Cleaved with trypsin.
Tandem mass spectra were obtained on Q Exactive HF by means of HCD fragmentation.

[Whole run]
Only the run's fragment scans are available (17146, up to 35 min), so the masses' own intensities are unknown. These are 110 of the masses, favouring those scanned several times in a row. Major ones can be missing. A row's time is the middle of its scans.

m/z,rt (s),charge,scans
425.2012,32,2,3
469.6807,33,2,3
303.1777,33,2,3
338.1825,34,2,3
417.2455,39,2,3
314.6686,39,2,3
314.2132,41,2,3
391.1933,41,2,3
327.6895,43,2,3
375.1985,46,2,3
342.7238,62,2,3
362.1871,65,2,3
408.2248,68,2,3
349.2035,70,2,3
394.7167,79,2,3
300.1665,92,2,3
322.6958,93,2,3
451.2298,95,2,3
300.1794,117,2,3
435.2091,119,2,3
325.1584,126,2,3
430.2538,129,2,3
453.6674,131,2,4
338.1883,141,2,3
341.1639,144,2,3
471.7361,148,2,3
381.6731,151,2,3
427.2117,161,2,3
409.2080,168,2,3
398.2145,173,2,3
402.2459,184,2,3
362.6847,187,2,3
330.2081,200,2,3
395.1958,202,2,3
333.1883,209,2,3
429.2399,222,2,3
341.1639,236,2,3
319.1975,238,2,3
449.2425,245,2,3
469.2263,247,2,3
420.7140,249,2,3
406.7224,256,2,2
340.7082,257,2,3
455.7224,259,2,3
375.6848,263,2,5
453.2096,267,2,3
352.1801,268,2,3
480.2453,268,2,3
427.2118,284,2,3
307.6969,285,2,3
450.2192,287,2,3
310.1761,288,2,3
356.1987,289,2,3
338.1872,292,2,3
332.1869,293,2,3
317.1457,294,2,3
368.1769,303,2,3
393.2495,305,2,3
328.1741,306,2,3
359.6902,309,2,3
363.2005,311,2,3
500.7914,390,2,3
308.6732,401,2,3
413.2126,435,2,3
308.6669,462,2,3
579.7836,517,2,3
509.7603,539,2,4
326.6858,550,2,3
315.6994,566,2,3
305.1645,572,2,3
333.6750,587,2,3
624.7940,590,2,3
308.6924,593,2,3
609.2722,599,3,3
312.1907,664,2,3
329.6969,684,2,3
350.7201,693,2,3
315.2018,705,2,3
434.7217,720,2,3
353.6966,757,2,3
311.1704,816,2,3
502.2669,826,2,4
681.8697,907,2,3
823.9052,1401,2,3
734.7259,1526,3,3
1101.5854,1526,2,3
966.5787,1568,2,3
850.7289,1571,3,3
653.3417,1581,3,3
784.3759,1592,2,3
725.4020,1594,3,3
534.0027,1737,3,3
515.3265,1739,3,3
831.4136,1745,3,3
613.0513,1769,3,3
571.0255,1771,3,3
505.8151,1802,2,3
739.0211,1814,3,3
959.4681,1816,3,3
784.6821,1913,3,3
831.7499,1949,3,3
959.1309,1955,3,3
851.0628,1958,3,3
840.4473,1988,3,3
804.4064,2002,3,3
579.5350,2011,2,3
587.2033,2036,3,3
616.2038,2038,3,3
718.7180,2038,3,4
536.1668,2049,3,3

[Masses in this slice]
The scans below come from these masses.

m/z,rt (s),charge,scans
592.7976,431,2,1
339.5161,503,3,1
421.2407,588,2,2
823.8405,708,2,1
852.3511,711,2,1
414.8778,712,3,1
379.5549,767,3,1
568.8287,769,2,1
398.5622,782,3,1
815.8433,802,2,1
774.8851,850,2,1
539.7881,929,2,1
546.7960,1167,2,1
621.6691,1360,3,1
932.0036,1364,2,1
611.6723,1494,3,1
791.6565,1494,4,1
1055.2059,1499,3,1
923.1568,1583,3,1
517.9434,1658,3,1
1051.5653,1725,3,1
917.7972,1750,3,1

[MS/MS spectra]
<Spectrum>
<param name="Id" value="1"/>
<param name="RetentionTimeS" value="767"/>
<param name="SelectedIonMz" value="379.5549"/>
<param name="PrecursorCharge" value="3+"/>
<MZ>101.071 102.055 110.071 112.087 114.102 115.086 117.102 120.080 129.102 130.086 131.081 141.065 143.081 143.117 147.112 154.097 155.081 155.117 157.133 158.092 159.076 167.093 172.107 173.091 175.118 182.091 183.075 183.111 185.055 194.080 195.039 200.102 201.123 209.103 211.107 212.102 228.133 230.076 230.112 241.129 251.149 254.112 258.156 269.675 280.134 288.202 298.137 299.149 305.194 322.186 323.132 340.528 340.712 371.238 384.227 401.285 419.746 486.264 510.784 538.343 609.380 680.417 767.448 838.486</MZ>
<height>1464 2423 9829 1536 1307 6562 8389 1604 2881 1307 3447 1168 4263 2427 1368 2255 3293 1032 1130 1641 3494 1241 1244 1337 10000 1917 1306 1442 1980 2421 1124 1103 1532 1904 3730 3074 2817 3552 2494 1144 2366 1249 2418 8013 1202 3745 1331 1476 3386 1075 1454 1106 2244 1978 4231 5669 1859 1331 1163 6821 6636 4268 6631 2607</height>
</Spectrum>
Matched peaks:
101.071,Imm-Q
110.071,Imm-H
112.087,Imm-R-NH3
115.086,internal-AA-CO
131.081,internal-AS-CO
141.065,internal-AS-H2O
143.081,internal-AA
158.092,y1-NH3
159.076,internal-AS
172.107,internal-QA-CO
175.118,y1
200.102,internal-QA
209.103,internal-AH
211.107,b2-NH3
212.102,internal-AAS-H2O
228.133,b2
230.112,internal-AAS
251.149,internal-HL
269.675,y4^2
288.202,y2
305.194,y5^2
322.186,internal-AHL
340.712,y6^2
384.227,y7^2
401.285,y3
419.746,y8^2
510.784,y10-NH3^2
538.343,y4
609.380,y5
680.417,y6
767.448,y7
838.486,y8
Likeliest peptide: VQAASAAHLLR
Estimated probability: 0.99

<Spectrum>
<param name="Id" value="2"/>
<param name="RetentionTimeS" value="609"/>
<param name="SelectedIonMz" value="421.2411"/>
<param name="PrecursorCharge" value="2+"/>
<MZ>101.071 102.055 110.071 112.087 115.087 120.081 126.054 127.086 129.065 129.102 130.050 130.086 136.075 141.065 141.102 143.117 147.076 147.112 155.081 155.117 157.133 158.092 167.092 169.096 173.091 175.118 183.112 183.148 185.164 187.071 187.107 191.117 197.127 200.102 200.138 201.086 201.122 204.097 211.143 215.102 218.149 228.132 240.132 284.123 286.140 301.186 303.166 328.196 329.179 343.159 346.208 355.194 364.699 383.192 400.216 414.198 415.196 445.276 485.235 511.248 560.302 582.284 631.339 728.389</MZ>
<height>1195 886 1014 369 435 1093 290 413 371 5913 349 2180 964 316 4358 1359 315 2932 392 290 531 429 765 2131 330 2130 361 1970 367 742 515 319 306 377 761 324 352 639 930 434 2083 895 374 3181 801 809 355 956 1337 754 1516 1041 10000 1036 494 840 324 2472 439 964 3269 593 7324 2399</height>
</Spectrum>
Matched peaks:
101.071,Imm-Q
129.102,y1-H2O
130.086,y1-NH3
141.102,internal-PA-CO
147.112,y1
169.096,internal-PA
183.148,a2
187.071,internal-AD
187.107,internal-DV-CO
200.102,internal-QA
200.138,y2-H2O
201.122,y2-NH3
211.143,b2
215.102,internal-DV
218.149,y2
228.132,internal-VQ
284.123,internal-PAD
286.140,internal-ADV
328.196,y3-H2O
329.179,y3-NH3
343.159,internal-DVQ
346.208,y3
364.699,y7^2
383.192,internal-PADV
414.198,internal-ADVQ
445.276,y4
511.248,internal-PADVQ
560.302,y5
582.284,internal-PADVQA
631.339,y6
728.389,y7
Likeliest peptide: LPADVQAK
Estimated probability: 0.99

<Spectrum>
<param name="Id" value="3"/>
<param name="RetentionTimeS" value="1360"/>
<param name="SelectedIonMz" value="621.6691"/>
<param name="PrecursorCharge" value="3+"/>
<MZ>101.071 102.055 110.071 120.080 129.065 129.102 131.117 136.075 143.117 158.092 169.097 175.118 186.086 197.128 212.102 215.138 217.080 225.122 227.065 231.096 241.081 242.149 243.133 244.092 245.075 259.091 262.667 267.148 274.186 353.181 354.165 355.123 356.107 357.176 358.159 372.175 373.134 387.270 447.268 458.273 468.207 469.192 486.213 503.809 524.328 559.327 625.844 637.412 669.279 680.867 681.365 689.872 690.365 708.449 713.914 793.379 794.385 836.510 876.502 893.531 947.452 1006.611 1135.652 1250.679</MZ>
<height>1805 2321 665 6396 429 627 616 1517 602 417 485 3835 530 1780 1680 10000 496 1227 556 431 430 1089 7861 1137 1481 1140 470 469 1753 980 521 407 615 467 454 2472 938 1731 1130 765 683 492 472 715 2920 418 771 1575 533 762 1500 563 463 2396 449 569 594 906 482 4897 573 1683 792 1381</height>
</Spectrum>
Matched peaks:
101.071,Imm-Q
102.055,Imm-E
110.071,Imm-H
158.092,y1-NH3
175.118,y1
186.086,internal-GQ
215.138,a2
217.080,internal-DE-CO
225.122,b2-H2O
227.065,internal-DE-H2O
231.096,internal-EE-CO
241.081,internal-EE-H2O
242.149,internal-LQ
243.133,b2
244.092,internal-QD
245.075,internal-DE
259.091,internal-EE
262.667,y4^2
274.186,y2
354.165,b3-H2O
355.123,internal-QDE-H2O
357.176,internal-LQD
358.159,internal-DEL
372.175,b3
373.134,internal-QDE
387.270,y3
447.268,y8^2
503.809,y9^2
524.328,y4
559.327,y10-H2O^2
625.844,y11^2
637.412,y5
680.867,y12-H2O^2
681.365,y12-NH3^2
689.872,y12^2
708.449,y6
836.510,y7
876.502,y8-NH3
893.531,y8
1006.611,y9
1135.652,y10
1250.679,y11
Likeliest peptide: LEELQDELGQALHIVR
Estimated probability: 0.99

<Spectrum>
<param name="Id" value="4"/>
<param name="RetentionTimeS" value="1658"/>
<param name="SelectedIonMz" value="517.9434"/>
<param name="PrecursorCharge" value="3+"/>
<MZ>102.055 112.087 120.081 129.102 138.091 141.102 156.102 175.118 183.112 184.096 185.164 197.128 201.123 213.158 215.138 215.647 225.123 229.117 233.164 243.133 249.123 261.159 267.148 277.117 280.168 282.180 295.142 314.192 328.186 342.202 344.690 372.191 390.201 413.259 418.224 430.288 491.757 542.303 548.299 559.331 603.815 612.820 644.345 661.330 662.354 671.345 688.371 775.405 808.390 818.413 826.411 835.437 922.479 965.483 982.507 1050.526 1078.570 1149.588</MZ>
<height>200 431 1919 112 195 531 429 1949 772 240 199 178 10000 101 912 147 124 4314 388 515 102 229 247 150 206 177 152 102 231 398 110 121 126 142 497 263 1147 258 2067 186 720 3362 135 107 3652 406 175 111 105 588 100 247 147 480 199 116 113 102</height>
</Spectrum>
Matched peaks:
102.055,Imm-E
112.087,Imm-R-NH3
120.081,Imm-F
175.118,y1
185.164,internal-LV-CO
201.123,a2
213.158,internal-LV
215.138,internal-EL-CO
215.647,y3^2
225.123,internal-EL-H2O
229.117,b2
233.164,internal-LF-CO
243.133,internal-EL
249.123,internal-FE-CO
261.159,internal-LF
267.148,internal-FF-CO
277.117,internal-FE
280.168,y4^2
295.142,internal-FF
314.192,y2-NH3
328.186,b3
342.202,internal-LVE
344.690,y5^2
372.191,internal-ELF-H2O
390.201,internal-ELF
413.259,y3-NH3
418.224,y6^2
430.288,y3
491.757,y7^2
542.303,y4-NH3
548.299,y8^2
559.331,y4
603.815,y9-H2O^2
612.820,y9^2
662.354,y10^2
671.345,y5-NH3
688.371,y5
818.413,y6-NH3
835.437,y6
965.483,y7-NH3
982.507,y7
1078.570,y8-NH3
Likeliest peptide: DLVELFFEEVRR
Estimated probability: 0.99

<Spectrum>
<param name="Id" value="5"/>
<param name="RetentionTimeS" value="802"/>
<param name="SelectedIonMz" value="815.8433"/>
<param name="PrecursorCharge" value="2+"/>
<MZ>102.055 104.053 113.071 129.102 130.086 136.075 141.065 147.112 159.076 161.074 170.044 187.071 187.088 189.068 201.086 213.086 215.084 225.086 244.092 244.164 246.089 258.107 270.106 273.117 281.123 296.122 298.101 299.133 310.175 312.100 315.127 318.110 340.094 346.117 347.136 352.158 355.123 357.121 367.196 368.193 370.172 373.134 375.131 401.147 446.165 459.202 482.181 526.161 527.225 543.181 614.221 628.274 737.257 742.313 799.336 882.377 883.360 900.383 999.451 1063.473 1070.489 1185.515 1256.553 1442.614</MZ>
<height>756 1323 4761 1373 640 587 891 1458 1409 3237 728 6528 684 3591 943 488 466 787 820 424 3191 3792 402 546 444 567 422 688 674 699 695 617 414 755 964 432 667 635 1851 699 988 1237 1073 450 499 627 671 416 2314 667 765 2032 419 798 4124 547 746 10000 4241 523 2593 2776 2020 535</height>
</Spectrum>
Matched peaks:
102.055,Imm-E
104.053,Imm-M
129.102,y1-H2O
130.086,y1-NH3
136.075,Imm-Y
141.065,internal-TG-H2O
147.112,y1
159.076,internal-TG
161.074,a2
187.071,internal-GE
189.068,b2
201.086,internal-EA
246.089,b3
258.107,internal-GEA
273.117,internal-TGN
310.175,y2
318.110,internal-MGE
347.136,a4
357.121,b4-H2O
367.196,y3
373.134,internal-GEAD
375.131,b4
446.165,b5
527.225,y4
543.181,b6-H2O
614.221,b7-H2O
628.274,y5
742.313,y6
799.336,y7
882.377,y8-H2O
883.360,y8-NH3
900.383,y8
999.451,y9
1070.489,y10
1185.515,y11
1256.553,y12
1442.614,y14
Likeliest peptide: GMGEADAVTGNTC[+57.0215]GYK
Estimated probability: 0.99

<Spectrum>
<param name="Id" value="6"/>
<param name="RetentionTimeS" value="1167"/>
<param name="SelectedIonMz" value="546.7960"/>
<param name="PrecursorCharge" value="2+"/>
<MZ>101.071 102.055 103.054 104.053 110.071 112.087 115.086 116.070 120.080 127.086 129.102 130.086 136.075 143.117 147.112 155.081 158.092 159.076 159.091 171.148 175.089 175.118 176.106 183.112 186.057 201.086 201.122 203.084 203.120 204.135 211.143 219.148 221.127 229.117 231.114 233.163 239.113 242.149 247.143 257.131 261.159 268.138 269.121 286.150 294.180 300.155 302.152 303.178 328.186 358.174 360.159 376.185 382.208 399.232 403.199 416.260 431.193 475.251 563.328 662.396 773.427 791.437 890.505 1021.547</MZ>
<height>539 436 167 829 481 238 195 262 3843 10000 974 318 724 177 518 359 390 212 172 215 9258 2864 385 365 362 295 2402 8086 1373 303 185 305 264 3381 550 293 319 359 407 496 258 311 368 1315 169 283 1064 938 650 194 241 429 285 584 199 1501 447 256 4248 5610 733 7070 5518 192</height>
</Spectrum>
Matched peaks:
101.071,Imm-Q
102.055,Imm-E
104.053,Imm-M
112.087,Imm-R-NH3
120.080,Imm-F
158.092,y1-NH3
175.089,a2
175.118,y1
201.122,internal-VE-CO
203.084,b2
203.120,internal-MV-CO
219.148,internal-VF-CO
229.117,internal-VE
231.114,internal-MV
233.163,internal-FL-CO
242.149,internal-LQ
247.143,internal-VF
261.159,internal-FL
286.150,y2-NH3
302.152,b3
303.178,y2
328.186,internal-VEV
358.174,internal-EVF-H2O
360.159,internal-MVE
376.185,internal-EVF
399.232,y3-NH3
403.199,a4
416.260,y3
431.193,b4
475.251,internal-VEVF
563.328,y4
662.396,y5
773.427,y6-H2O
791.437,y6
890.505,y7
1021.547,y8
Likeliest peptide: AMVEVFLQR
Estimated probability: 0.99

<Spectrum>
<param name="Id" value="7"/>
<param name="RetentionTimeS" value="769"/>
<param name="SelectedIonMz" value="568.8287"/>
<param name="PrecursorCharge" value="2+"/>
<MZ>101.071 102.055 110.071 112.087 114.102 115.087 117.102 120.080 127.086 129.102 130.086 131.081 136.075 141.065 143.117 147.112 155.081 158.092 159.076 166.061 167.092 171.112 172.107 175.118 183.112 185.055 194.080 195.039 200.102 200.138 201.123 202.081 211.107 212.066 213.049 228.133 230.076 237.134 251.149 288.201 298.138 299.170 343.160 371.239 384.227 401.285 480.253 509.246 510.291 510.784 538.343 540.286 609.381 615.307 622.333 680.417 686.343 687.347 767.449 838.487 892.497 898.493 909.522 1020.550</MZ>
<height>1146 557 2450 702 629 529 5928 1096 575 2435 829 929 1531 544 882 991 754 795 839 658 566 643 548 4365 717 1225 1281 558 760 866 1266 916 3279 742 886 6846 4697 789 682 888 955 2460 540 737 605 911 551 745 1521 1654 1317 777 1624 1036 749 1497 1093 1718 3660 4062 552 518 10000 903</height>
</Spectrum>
The same neutral mass as scan 1, at another charge and at about the same time. Recurring here: that scan's y2, y3, y4, y5, y6, y7, y7^2 and y8.
Matched peaks:
101.071,Imm-Q
110.071,Imm-H
112.087,Imm-R-NH3
131.081,internal-AS-CO
141.065,internal-AS-H2O
158.092,y1-NH3
159.076,internal-AS
172.107,internal-QA-CO
175.118,y1
200.102,internal-QA
200.138,a2
211.107,b2-NH3
228.133,b2
251.149,internal-HL
288.201,y2
299.170,b3
384.227,y7^2
401.285,y3
510.291,y10-H2O^2
510.784,y10-NH3^2
538.343,y4
609.381,y5
680.417,y6
767.449,y7
838.487,y8
892.497,y9-NH3
909.522,y9
1020.550,y10-NH3
Likeliest peptide: VQAASAAHLLR
Estimated probability: 0.99

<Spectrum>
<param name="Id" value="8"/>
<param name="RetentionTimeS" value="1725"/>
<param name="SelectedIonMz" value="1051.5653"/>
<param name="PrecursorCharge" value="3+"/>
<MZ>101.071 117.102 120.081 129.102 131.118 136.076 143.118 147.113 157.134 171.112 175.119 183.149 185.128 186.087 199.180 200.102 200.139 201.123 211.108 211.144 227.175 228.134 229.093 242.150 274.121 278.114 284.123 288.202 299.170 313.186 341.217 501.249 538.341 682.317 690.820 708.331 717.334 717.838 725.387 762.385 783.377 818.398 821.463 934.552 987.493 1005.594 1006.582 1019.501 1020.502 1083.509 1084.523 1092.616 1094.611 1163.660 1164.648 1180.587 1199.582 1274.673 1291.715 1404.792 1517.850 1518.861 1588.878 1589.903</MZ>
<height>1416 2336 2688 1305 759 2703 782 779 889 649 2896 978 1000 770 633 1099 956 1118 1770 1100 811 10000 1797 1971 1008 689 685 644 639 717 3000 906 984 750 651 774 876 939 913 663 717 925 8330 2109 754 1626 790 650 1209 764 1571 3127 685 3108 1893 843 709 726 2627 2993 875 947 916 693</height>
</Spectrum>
Matched peaks:
101.071,Imm-Q
136.076,Imm-Y
157.134,internal-AL-CO
175.119,y1
183.149,internal-LP-CO
185.128,internal-AL
199.180,internal-IL-CO
200.102,internal-QA
200.139,a2
211.108,b2-NH3
211.144,internal-LP
227.175,internal-IL
228.134,b2
242.150,internal-QL
274.121,internal-LC[+57.0215]
284.123,internal-PGE
288.202,y2
313.186,internal-VVN
341.217,b3
501.249,b4
538.341,y4
821.463,y7
934.552,y8
1092.616,y10
1163.660,y11
1274.673,y12-NH3
1291.715,y12
1404.792,y13
Likeliest peptide: VQLC[+57.0215]YTSEVVNSALAILQASALPGELHLR
Estimated probability: 0.99

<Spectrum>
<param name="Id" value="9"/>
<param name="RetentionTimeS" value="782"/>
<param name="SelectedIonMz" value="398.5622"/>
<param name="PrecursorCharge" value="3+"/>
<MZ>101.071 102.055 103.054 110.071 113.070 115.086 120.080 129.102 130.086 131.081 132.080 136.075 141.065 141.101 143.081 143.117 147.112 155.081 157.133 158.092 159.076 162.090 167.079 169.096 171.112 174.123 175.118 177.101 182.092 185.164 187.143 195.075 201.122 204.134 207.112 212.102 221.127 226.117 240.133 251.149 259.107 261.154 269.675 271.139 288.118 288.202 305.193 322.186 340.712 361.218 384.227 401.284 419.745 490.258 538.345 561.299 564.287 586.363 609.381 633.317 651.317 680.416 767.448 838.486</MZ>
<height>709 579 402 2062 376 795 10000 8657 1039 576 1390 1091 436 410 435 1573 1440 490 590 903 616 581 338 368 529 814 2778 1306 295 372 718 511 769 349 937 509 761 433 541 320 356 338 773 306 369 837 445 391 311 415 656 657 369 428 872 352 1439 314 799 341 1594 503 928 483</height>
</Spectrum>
Relative to scan 1, the neutral mass is about 57.02 Da heavier. Recurring here: that scan's y5, y5^2, y6, y6^2, y7, y7^2, y8 and y8^2.
Matched peaks:
101.071,Imm-Q
110.071,Imm-H
129.102,a1
158.092,y1-NH3
175.118,y1
269.675,y4^2
271.139,internal-QAA
288.202,y2
305.193,y5^2
322.186,internal-AHL
340.712,y6^2
384.227,y7^2
401.284,y3
419.745,y8^2
538.345,y4
609.381,y5
680.416,y6
767.448,y7
838.486,y8
Likeliest peptide: [+57.0215]-VQAASAAHLLR
Estimated probability: 0.75

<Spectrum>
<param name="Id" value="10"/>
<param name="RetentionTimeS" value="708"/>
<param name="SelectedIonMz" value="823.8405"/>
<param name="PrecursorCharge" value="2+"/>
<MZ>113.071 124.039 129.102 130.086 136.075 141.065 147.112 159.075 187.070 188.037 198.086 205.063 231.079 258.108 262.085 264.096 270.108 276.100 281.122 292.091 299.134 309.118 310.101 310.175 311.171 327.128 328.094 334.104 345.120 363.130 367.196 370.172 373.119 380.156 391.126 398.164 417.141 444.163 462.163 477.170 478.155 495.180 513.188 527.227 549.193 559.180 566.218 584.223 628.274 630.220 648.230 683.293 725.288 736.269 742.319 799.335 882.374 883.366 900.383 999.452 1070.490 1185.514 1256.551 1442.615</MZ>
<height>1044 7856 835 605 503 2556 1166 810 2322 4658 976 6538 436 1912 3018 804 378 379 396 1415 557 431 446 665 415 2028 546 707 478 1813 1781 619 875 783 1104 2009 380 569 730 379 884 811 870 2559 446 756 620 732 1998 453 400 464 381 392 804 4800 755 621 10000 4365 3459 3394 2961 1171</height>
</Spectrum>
Relative to scan 5, the neutral mass is about 15.99 Da heavier. Shared peaks include that scan's y6, y7, y8, y9, y10, y11, y12 and y14. Moved by the same mass: that scan's b2 to 205.063, b3 to 262.085, b4 to 391.126, b5 to 462.163.
Matched peaks:
129.102,y1-H2O
130.086,y1-NH3
136.075,Imm-Y
141.065,b2-CH4SO
147.112,y1
159.075,internal-TG
187.070,internal-GE
198.086,b3-CH4SO
205.063,b2
258.108,internal-GEA
262.085,b3
310.175,y2
327.128,b4-CH4SO
334.104,internal-M[+15.9949]GE
363.130,a4
367.196,y3
373.119,b4-H2O
391.126,b4
398.164,b5-CH4SO
462.163,b5
513.188,b6-CH4SO
527.227,y4
559.180,b6-H2O
628.274,y5
630.220,b7-H2O
648.230,b7
683.293,b8-CH4SO
725.288,y6-NH3
742.319,y6
799.335,y7
882.374,y8-H2O
883.366,y8-NH3
900.383,y8
999.452,y9
1070.490,y10
1185.514,y11
1256.551,y12
1442.615,y14
Likeliest peptide: GM[+15.9949]GEADAVTGNTC[+57.0215]GYK
Estimated probability: 0.99

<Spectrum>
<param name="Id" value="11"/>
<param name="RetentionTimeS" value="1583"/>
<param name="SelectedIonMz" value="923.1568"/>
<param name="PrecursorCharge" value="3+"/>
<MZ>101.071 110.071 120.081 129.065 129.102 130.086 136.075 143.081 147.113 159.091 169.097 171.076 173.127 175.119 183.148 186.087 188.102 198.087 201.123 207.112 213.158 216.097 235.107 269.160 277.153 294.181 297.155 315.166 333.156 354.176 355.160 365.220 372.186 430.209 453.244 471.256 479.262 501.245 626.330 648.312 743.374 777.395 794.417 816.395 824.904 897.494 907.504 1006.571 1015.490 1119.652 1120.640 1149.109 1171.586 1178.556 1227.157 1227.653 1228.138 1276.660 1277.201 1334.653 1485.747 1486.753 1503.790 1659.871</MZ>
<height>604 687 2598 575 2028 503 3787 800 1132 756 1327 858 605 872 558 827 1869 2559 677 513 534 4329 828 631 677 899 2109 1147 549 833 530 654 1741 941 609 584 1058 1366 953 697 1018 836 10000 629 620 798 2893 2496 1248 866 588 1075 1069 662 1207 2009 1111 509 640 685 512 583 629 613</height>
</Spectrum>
Matched peaks:
120.081,Imm-F
129.102,y1-H2O
130.086,y1-NH3
136.075,Imm-Y
147.113,y1
169.097,internal-PA
173.127,internal-TV-CO
186.087,internal-NA
188.102,a2
198.087,b2-H2O
201.123,internal-TV
207.112,internal-SF-CO
213.158,internal-LV
216.097,b2
235.107,internal-SF
277.153,y2-NH3
294.181,y2
297.155,b3-H2O
315.166,b3
333.156,internal-AFN
354.176,b4-H2O
355.160,b4-NH3
365.220,y3
372.186,b4
430.209,internal-PAFN
453.244,b5-H2O
471.256,b5
479.262,y4
501.245,internal-PAFNA
626.330,y5
648.312,internal-PAFNAF
743.374,b15^2
777.395,y7-NH3
794.417,y7
816.395,b16-NH3^2
824.904,b16^2
897.494,b9
907.504,y8
1006.571,y9
1119.652,y10
1149.109,y21^2
1227.157,y23^2
1227.653,y23^2 13C
1485.747,b15
1486.753,b15 13C
Likeliest peptide: NTVGVGVNRPGSFAEYLVIPAFNAFK
Estimated probability: 0.99

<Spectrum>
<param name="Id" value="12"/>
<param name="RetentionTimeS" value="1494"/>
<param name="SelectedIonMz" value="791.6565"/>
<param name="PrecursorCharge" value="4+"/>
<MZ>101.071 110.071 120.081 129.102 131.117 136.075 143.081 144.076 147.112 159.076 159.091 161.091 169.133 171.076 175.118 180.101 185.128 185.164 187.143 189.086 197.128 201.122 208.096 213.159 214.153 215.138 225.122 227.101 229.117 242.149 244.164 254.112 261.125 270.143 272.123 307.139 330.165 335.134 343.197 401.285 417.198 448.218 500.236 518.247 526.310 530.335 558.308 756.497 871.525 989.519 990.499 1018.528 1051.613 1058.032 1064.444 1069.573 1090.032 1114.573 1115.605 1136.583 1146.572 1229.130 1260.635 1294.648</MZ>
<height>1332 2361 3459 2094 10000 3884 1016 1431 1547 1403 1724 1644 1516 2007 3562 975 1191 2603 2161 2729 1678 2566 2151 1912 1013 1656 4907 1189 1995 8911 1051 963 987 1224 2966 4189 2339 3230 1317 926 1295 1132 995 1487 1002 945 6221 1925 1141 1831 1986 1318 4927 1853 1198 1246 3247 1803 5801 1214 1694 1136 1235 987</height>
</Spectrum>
Matched peaks:
101.071,Imm-Q
110.071,Imm-H
175.118,y1
214.153,a2
225.122,b2-NH3
242.149,b2
330.165,internal-TID
343.197,b3
401.285,y3
417.198,internal-STID
526.310,y9-CH4SO^2
558.308,y9^2
756.497,y6
871.525,y7
1051.613,y9-CH4SO
1058.032,y18-CH4SO^2
1090.032,y18^2
1114.573,y19-CH4SO^2
1115.605,y9
1146.572,y19^2
1260.635,y21^2
Likeliest peptide: LQTSTIDIISLEC[+57.0215]HNSHVPM[+15.9949]DLLELIR
Estimated probability: 0.90

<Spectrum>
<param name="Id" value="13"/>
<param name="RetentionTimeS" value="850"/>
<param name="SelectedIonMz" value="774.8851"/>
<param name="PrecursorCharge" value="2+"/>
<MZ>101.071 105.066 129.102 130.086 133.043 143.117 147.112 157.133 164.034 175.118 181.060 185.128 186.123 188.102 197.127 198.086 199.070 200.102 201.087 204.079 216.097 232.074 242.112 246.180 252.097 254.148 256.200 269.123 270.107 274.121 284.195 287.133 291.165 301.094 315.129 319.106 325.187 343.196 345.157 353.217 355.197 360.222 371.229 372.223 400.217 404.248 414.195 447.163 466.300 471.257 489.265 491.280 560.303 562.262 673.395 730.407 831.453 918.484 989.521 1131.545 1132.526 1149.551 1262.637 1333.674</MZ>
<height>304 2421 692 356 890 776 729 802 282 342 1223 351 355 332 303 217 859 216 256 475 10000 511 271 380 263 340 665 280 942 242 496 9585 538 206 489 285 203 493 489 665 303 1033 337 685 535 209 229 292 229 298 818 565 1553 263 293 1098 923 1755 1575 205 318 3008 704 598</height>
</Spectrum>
Matched peaks:
101.071,Imm-Q
129.102,y1-H2O
130.086,y1-NH3
133.043,Imm-C(cam)
147.112,y1
157.133,internal-AI-CO
185.128,internal-AI
188.102,a2
198.086,b2-H2O
199.070,b2-NH3
200.102,internal-QA
201.087,internal-AE
204.079,internal-C[+57.0215]A-CO
216.097,b2
232.074,internal-C[+57.0215]A
246.180,y2
269.123,b3-H2O
270.107,b3-NH3
274.121,internal-IC[+57.0215]
287.133,b3
301.094,internal-C[+57.0215]AS-H2O
315.129,internal-AEN
319.106,internal-C[+57.0215]AS
343.196,y3-NH3
345.157,internal-AIC[+57.0215]
360.222,y3
372.223,a4
400.217,b4
414.195,internal-AENV
471.257,y4-H2O
489.265,y4
560.303,y5
730.407,y7
831.453,y8
918.484,y9
989.521,y10
1131.545,y11-H2O
1132.526,y11-NH3
1149.551,y11
1262.637,y12
1333.674,y13
Likeliest peptide: SQAIC[+57.0215]ASTGIAENVK
Estimated probability: 0.99

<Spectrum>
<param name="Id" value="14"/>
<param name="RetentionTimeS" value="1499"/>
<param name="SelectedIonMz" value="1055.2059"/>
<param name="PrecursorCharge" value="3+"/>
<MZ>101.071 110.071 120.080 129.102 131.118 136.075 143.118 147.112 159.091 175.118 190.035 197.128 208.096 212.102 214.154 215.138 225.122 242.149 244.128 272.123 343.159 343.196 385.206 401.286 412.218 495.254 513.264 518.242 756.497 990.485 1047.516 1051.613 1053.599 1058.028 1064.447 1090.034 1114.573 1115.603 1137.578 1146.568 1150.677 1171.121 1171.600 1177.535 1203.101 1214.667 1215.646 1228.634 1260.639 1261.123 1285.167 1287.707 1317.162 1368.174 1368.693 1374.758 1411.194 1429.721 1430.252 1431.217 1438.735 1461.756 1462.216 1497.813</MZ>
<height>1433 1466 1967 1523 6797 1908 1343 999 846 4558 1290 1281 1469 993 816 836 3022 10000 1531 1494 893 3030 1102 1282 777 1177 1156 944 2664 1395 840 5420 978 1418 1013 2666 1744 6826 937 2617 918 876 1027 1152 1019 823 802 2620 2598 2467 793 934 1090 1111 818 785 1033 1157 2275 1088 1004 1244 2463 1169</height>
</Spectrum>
The same neutral mass as scan 12, at another charge and at about the same time. The peaks in common include scan 12's b3, y1, y3, y6, y9, y18^2, y19^2 and y21^2.
Matched peaks:
101.071,Imm-Q
110.071,Imm-H
175.118,y1
197.128,internal-VP
214.154,a2
215.138,internal-TI
225.122,b2-NH3
242.149,b2
343.196,b3
401.286,y3
412.218,b4-H2O
513.264,b5-H2O
756.497,y6
1051.613,y9-CH4SO
1058.028,y18-CH4SO^2
1090.034,y18^2
1114.573,y19-CH4SO^2
1115.603,y9
1137.578,y19-H2O^2
1146.568,y19^2
1150.677,y10-CH4SO
1171.121,y20-CH4SO^2
1203.101,y20^2
1214.667,y10
1228.634,y21-CH4SO^2
1260.639,y21^2
1261.123,b22^2
1285.167,y22-CH4SO^2
1317.162,y22^2
1411.194,y24^2
1429.721,b25-H2O^2
1438.735,b25^2
1461.756,y25^2
Likeliest peptide: LQTSTIDIISLEC[+57.0215]HNSHVPM[+15.9949]DLLELIR
Estimated probability: 0.99

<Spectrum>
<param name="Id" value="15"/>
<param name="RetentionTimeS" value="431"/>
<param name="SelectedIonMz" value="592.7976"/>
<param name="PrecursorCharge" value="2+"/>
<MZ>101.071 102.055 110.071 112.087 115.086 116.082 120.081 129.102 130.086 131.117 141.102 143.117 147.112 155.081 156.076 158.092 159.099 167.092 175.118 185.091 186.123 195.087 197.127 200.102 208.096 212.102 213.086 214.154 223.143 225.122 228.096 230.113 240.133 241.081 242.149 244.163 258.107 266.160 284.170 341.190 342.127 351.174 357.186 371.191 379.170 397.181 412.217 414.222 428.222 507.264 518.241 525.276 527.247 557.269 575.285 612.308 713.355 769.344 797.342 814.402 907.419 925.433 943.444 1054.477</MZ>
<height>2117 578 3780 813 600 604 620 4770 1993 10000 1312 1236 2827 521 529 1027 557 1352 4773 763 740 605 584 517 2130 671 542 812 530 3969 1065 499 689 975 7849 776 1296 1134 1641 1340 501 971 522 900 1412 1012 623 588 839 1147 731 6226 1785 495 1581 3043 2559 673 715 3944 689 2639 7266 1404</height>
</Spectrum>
Matched peaks:
101.071,Imm-Q
102.055,Imm-E
110.071,Imm-H
129.102,y1-H2O
130.086,y1-NH3
147.112,y1
167.092,internal-GH-CO
185.091,internal-SP
195.087,internal-GH
214.154,a2
225.122,b2-NH3
230.113,internal-QE-CO
242.149,b2
258.107,internal-QE
266.160,y2-H2O
284.170,y2
341.190,y3
371.191,b3
379.170,internal-PSGH
428.222,y4
507.264,y5-H2O
525.276,y5
527.247,y10-H2O^2
612.308,y6
713.355,y7
814.402,y8
925.433,y9-H2O
943.444,y9
1054.477,y10-NH3
Likeliest peptide: LQETTSPSGHK
Estimated probability: 0.99

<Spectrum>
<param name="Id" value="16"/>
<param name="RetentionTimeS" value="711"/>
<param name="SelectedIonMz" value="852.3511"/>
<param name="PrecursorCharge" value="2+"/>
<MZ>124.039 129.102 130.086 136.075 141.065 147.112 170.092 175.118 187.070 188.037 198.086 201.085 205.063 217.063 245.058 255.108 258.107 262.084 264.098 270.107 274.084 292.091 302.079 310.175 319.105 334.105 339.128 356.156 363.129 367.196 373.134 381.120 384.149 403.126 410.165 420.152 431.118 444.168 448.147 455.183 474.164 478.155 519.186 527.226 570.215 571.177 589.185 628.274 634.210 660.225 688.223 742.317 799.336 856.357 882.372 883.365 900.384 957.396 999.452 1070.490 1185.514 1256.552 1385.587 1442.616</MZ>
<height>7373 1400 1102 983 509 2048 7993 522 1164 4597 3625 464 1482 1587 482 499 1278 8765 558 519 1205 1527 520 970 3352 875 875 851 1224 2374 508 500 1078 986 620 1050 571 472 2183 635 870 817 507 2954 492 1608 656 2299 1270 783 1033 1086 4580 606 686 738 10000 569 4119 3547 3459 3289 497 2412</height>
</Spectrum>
Against scan 10, this peptide measures about 57.02 Da heavier. The peaks in common include scan 10's y6, y7, y8, y9, y10, y11, y12 and y14. Moved by the same mass: that scan's b2 to 262.084, b3 to 319.105, b4 to 448.147, b5 to 519.186.
Matched peaks:
129.102,y1-H2O
130.086,y1-NH3
136.075,Imm-Y
147.112,y1
187.070,internal-GE
198.086,b2-CH4SO
201.085,internal-EA
205.063,internal-M[+15.9949]G
255.108,b3-CH4SO
258.107,internal-GEA
262.084,b2
310.175,y2
319.105,b3
334.105,internal-M[+15.9949]GE
367.196,y3
373.134,internal-GEAD
381.120,internal-C[+57.0215]GY
384.149,b4-CH4SO
420.152,a4
448.147,b4
519.186,b5
527.226,y4
570.215,b6-CH4SO
628.274,y5
634.210,b6
742.317,y6
799.336,y7
882.372,y8-H2O
883.365,y8-NH3
900.384,y8
999.452,y9
1070.490,y10
1185.514,y11
1256.552,y12
1385.587,y13
1442.616,y14
Likeliest peptide: [+57.0215]-GM[+15.9949]GEADAVTGNTC[+57.0215]GYK
Estimated probability: 0.75

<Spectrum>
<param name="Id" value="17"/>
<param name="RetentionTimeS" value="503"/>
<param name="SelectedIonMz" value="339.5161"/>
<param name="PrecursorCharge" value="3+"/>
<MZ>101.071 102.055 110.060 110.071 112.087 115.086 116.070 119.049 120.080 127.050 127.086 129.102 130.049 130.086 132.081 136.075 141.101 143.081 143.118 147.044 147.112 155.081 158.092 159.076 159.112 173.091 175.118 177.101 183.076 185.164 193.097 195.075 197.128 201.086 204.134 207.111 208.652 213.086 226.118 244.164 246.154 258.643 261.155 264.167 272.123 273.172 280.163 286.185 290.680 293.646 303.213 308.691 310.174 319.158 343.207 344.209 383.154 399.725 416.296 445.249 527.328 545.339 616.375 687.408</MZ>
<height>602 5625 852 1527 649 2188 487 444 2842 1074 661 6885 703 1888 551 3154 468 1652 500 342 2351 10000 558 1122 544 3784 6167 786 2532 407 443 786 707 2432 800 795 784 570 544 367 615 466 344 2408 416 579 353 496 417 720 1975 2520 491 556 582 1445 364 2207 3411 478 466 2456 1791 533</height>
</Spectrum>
Matched peaks:
102.055,a1
112.087,Imm-R-NH3
115.086,internal-AA-CO
143.081,internal-AA
158.092,y1-NH3
173.091,a2
175.118,y1
183.076,b2-H2O
201.086,b2
208.652,y3^2
264.167,y4-H2O^2
272.123,internal-AEA
273.172,y4^2
286.185,y2-NH3
303.213,y2
308.691,y5^2
344.209,y6^2
383.154,b4-H2O
399.725,y7-H2O^2
416.296,y3
527.328,y4-H2O
545.339,y4
616.375,y5
687.408,y6
Likeliest peptide: EAEAAELKR
Estimated probability: 0.99

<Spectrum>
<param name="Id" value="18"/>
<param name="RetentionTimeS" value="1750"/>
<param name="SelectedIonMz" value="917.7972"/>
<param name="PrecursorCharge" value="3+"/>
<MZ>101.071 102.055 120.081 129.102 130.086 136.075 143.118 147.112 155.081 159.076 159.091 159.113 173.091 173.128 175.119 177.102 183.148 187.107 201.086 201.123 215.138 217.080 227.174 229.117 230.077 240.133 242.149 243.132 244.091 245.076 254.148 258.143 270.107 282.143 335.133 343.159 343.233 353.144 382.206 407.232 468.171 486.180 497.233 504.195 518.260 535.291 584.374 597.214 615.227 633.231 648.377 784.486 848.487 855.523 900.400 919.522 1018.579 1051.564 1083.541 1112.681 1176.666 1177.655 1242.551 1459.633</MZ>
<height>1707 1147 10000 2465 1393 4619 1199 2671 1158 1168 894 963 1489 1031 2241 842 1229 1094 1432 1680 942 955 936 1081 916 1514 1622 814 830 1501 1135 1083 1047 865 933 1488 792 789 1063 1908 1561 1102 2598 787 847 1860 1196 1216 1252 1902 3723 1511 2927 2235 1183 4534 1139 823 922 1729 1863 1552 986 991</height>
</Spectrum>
Matched peaks:
101.071,Imm-Q
102.055,a1
120.081,Imm-F
129.102,y1-H2O
130.086,y1-NH3
147.112,y1
155.081,internal-PG
159.076,internal-AS
159.113,internal-SV-CO
173.091,a2
173.128,internal-TV-CO
187.107,internal-SV
201.086,b2
201.123,internal-TV
217.080,internal-TD
227.174,internal-IL
229.117,internal-DL
230.077,internal-ND
240.133,internal-VGT-H2O
242.149,internal-LQ
245.076,internal-DE
258.143,internal-VGT
270.107,b3-H2O
343.159,internal-IND
343.233,y3-CH4SO
382.206,internal-PGIN
407.232,y3
486.180,b5-H2O
497.233,internal-PGIND
504.195,b5
518.260,y4-NH3
535.291,y4
584.374,y5-CH4SO
615.227,b6-H2O
633.231,b6
648.377,y5
784.486,y7-CH4SO
848.487,y7
855.523,y8-CH4SO
900.400,b9
919.522,y8
1018.579,y9
1051.564,y20-NH3^2
1176.666,y11
1242.551,b12
1459.633,b14-NH3
Likeliest peptide: EASTDEPGINDLFSVGTVASILQM[+15.9949]LK
Estimated probability: 0.99

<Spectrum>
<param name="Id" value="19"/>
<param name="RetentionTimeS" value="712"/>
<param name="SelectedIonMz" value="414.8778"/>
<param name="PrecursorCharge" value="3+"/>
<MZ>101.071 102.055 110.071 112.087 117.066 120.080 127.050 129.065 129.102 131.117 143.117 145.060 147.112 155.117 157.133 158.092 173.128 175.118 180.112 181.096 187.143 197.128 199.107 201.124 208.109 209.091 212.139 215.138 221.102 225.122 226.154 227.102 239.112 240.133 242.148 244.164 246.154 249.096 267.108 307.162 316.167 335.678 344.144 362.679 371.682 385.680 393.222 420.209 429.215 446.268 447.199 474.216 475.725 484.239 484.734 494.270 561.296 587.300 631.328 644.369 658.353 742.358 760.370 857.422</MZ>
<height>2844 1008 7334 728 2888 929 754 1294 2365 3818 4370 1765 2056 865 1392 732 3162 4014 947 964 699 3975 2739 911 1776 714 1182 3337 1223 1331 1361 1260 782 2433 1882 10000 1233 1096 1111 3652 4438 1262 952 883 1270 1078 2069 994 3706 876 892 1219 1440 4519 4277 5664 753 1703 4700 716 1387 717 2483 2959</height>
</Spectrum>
Matched peaks:
101.071,Imm-Q
102.055,Imm-E
110.071,Imm-H
112.087,Imm-R-NH3
117.066,a2
120.080,Imm-F
127.050,b2-H2O
145.060,b2
158.092,y1-NH3
173.128,internal-SL-CO
175.118,y1
199.107,internal-PE-CO
201.124,internal-SL
209.091,internal-PE-H2O
221.102,internal-HT-H2O
227.102,internal-PE
239.112,internal-HT
240.133,b3-H2O
242.148,internal-LQ
246.154,y2
249.096,internal-EH-H2O
267.108,internal-EH
307.162,y5-H2O^2
316.167,y5^2
371.682,y6-H2O^2
393.222,y3
420.209,y7-H2O^2
429.215,y7^2
484.239,y8-H2O^2
484.734,y8-NH3^2
494.270,y4
631.328,y5
742.358,y6-H2O
760.370,y6
857.422,y7
Likeliest peptide: GSLQPEHTFAR
Estimated probability: 0.99

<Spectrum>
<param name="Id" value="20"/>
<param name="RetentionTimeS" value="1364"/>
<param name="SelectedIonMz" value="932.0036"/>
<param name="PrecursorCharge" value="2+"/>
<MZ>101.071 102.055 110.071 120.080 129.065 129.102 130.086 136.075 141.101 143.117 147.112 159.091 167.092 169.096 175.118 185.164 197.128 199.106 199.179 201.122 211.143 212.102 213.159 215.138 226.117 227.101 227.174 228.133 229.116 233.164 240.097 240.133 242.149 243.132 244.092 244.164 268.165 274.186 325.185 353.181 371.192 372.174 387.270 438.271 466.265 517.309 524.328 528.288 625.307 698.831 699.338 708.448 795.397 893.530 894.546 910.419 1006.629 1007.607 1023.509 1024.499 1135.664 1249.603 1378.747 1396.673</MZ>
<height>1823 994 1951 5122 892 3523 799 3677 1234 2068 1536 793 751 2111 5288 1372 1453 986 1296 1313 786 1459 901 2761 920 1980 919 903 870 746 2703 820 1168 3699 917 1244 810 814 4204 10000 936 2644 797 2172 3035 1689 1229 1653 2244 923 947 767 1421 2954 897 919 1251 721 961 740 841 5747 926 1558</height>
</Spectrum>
Same neutral mass as scan 3, in a different charge state and at about the same time. Recurring here: scan 3's b3, y1, y2, y3, y4, y6, y8 and y10.
Matched peaks:
101.071,Imm-Q
102.055,Imm-E
110.071,Imm-H
175.118,y1
215.138,a2
243.132,b2
274.186,y2
353.181,internal-ELQ-H2O
371.192,internal-ELQ
372.174,b3
387.270,y3
524.328,y4
708.448,y6
795.397,b14^2
893.530,y8
1135.664,y10
1378.747,y12
Likeliest peptide: LEELQDELGQALHIVR
Estimated probability: 0.99

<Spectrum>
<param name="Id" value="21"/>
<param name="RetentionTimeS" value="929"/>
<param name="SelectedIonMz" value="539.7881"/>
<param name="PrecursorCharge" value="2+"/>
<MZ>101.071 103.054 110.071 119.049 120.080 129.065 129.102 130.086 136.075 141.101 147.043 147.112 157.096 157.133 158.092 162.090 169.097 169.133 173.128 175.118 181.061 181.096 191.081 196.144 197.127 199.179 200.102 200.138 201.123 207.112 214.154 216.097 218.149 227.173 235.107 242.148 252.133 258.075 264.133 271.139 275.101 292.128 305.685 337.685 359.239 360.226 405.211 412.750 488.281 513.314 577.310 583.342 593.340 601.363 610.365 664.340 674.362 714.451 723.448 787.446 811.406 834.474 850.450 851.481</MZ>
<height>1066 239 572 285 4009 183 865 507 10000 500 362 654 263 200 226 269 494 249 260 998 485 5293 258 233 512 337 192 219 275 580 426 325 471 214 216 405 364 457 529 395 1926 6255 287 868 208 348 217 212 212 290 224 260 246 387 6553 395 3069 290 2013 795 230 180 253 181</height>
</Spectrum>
Matched peaks:
101.071,Imm-Q
136.075,Imm-Y
141.101,internal-PA-CO
158.092,y1-NH3
169.097,internal-PA
175.118,y1
214.154,internal-QI-CO
242.148,internal-QI
264.133,a2
275.101,b2-NH3
292.128,b2
305.685,y6-CH4SO^2
337.685,y6^2
359.239,y3
405.211,b3
513.314,y5-CH4SO
577.310,y5
610.365,y6-CH4SO
674.362,y6
723.448,y7-CH4SO
787.446,y7
Likeliest peptide: YQIPAM[+15.9949]LAR
Estimated probability: 0.99

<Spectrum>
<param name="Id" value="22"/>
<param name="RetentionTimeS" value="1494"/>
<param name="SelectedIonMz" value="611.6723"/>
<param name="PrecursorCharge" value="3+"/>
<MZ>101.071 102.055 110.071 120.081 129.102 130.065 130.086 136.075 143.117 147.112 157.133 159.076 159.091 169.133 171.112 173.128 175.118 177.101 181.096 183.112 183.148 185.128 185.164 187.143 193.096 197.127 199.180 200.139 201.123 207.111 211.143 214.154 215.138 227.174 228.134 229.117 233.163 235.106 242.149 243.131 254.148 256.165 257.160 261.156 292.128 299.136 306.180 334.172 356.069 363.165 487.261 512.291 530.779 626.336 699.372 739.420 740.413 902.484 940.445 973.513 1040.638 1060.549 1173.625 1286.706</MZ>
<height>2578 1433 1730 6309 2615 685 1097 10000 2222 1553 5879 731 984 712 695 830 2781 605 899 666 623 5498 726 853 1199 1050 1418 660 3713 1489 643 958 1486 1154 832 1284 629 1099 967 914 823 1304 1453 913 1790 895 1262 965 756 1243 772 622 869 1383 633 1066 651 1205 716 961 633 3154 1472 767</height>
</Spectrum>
Matched peaks:
101.071,Imm-Q
110.071,Imm-H
136.075,Imm-Y
157.133,a2
159.076,internal-SA
173.128,internal-LS-CO
175.118,y1
183.112,internal-LS-H2O
185.128,b2
199.180,internal-LL-CO
200.139,internal-IN-CO
201.123,internal-LS
207.111,internal-AY-CO
214.154,internal-QL-CO
227.174,internal-LL
228.134,internal-IN
235.106,internal-AY
242.149,internal-QL
256.165,b3
292.128,internal-YQ
363.165,internal-AYQ
487.261,y8^2
512.291,y4
530.779,y9^2
626.336,y5
699.372,y12-NH3^2
739.420,y6
902.484,y7
973.513,y8
1060.549,y9
1173.625,y10
1286.706,y11
Likeliest peptide: LAAYQLLSAYINHSIR
Estimated probability: 0.99

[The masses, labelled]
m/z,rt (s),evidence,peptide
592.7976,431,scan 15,LQETTSPSGHK
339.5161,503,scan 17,EAEAAELKR
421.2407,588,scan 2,LPADVQAK
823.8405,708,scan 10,GM[+15.9949]GEADAVTGNTC[+57.0215]GYK
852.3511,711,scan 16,[+57.0215]-GM[+15.9949]GEADAVTGNTC[+57.0215]GYK (uncertain)
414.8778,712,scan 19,GSLQPEHTFAR
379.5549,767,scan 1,VQAASAAHLLR
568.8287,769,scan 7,VQAASAAHLLR
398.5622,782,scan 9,[+57.0215]-VQAASAAHLLR (uncertain)
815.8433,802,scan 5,GMGEADAVTGNTC[+57.0215]GYK
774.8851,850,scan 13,SQAIC[+57.0215]ASTGIAENVK
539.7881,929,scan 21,YQIPAM[+15.9949]LAR
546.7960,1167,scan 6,AMVEVFLQR
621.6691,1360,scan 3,LEELQDELGQALHIVR
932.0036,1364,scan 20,LEELQDELGQALHIVR
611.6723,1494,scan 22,LAAYQLLSAYINHSIR
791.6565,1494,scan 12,LQTSTIDIISLEC[+57.0215]HNSHVPM[+15.9949]DLLELIR
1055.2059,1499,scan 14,LQTSTIDIISLEC[+57.0215]HNSHVPM[+15.9949]DLLELIR
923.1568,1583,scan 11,NTVGVGVNRPGSFAEYLVIPAFNAFK
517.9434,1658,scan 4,DLVELFFEEVRR
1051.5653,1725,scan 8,VQLC[+57.0215]YTSEVVNSALAILQASALPGELHLR
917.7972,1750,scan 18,EASTDEPGINDLFSVGTVASILQM[+15.9949]LK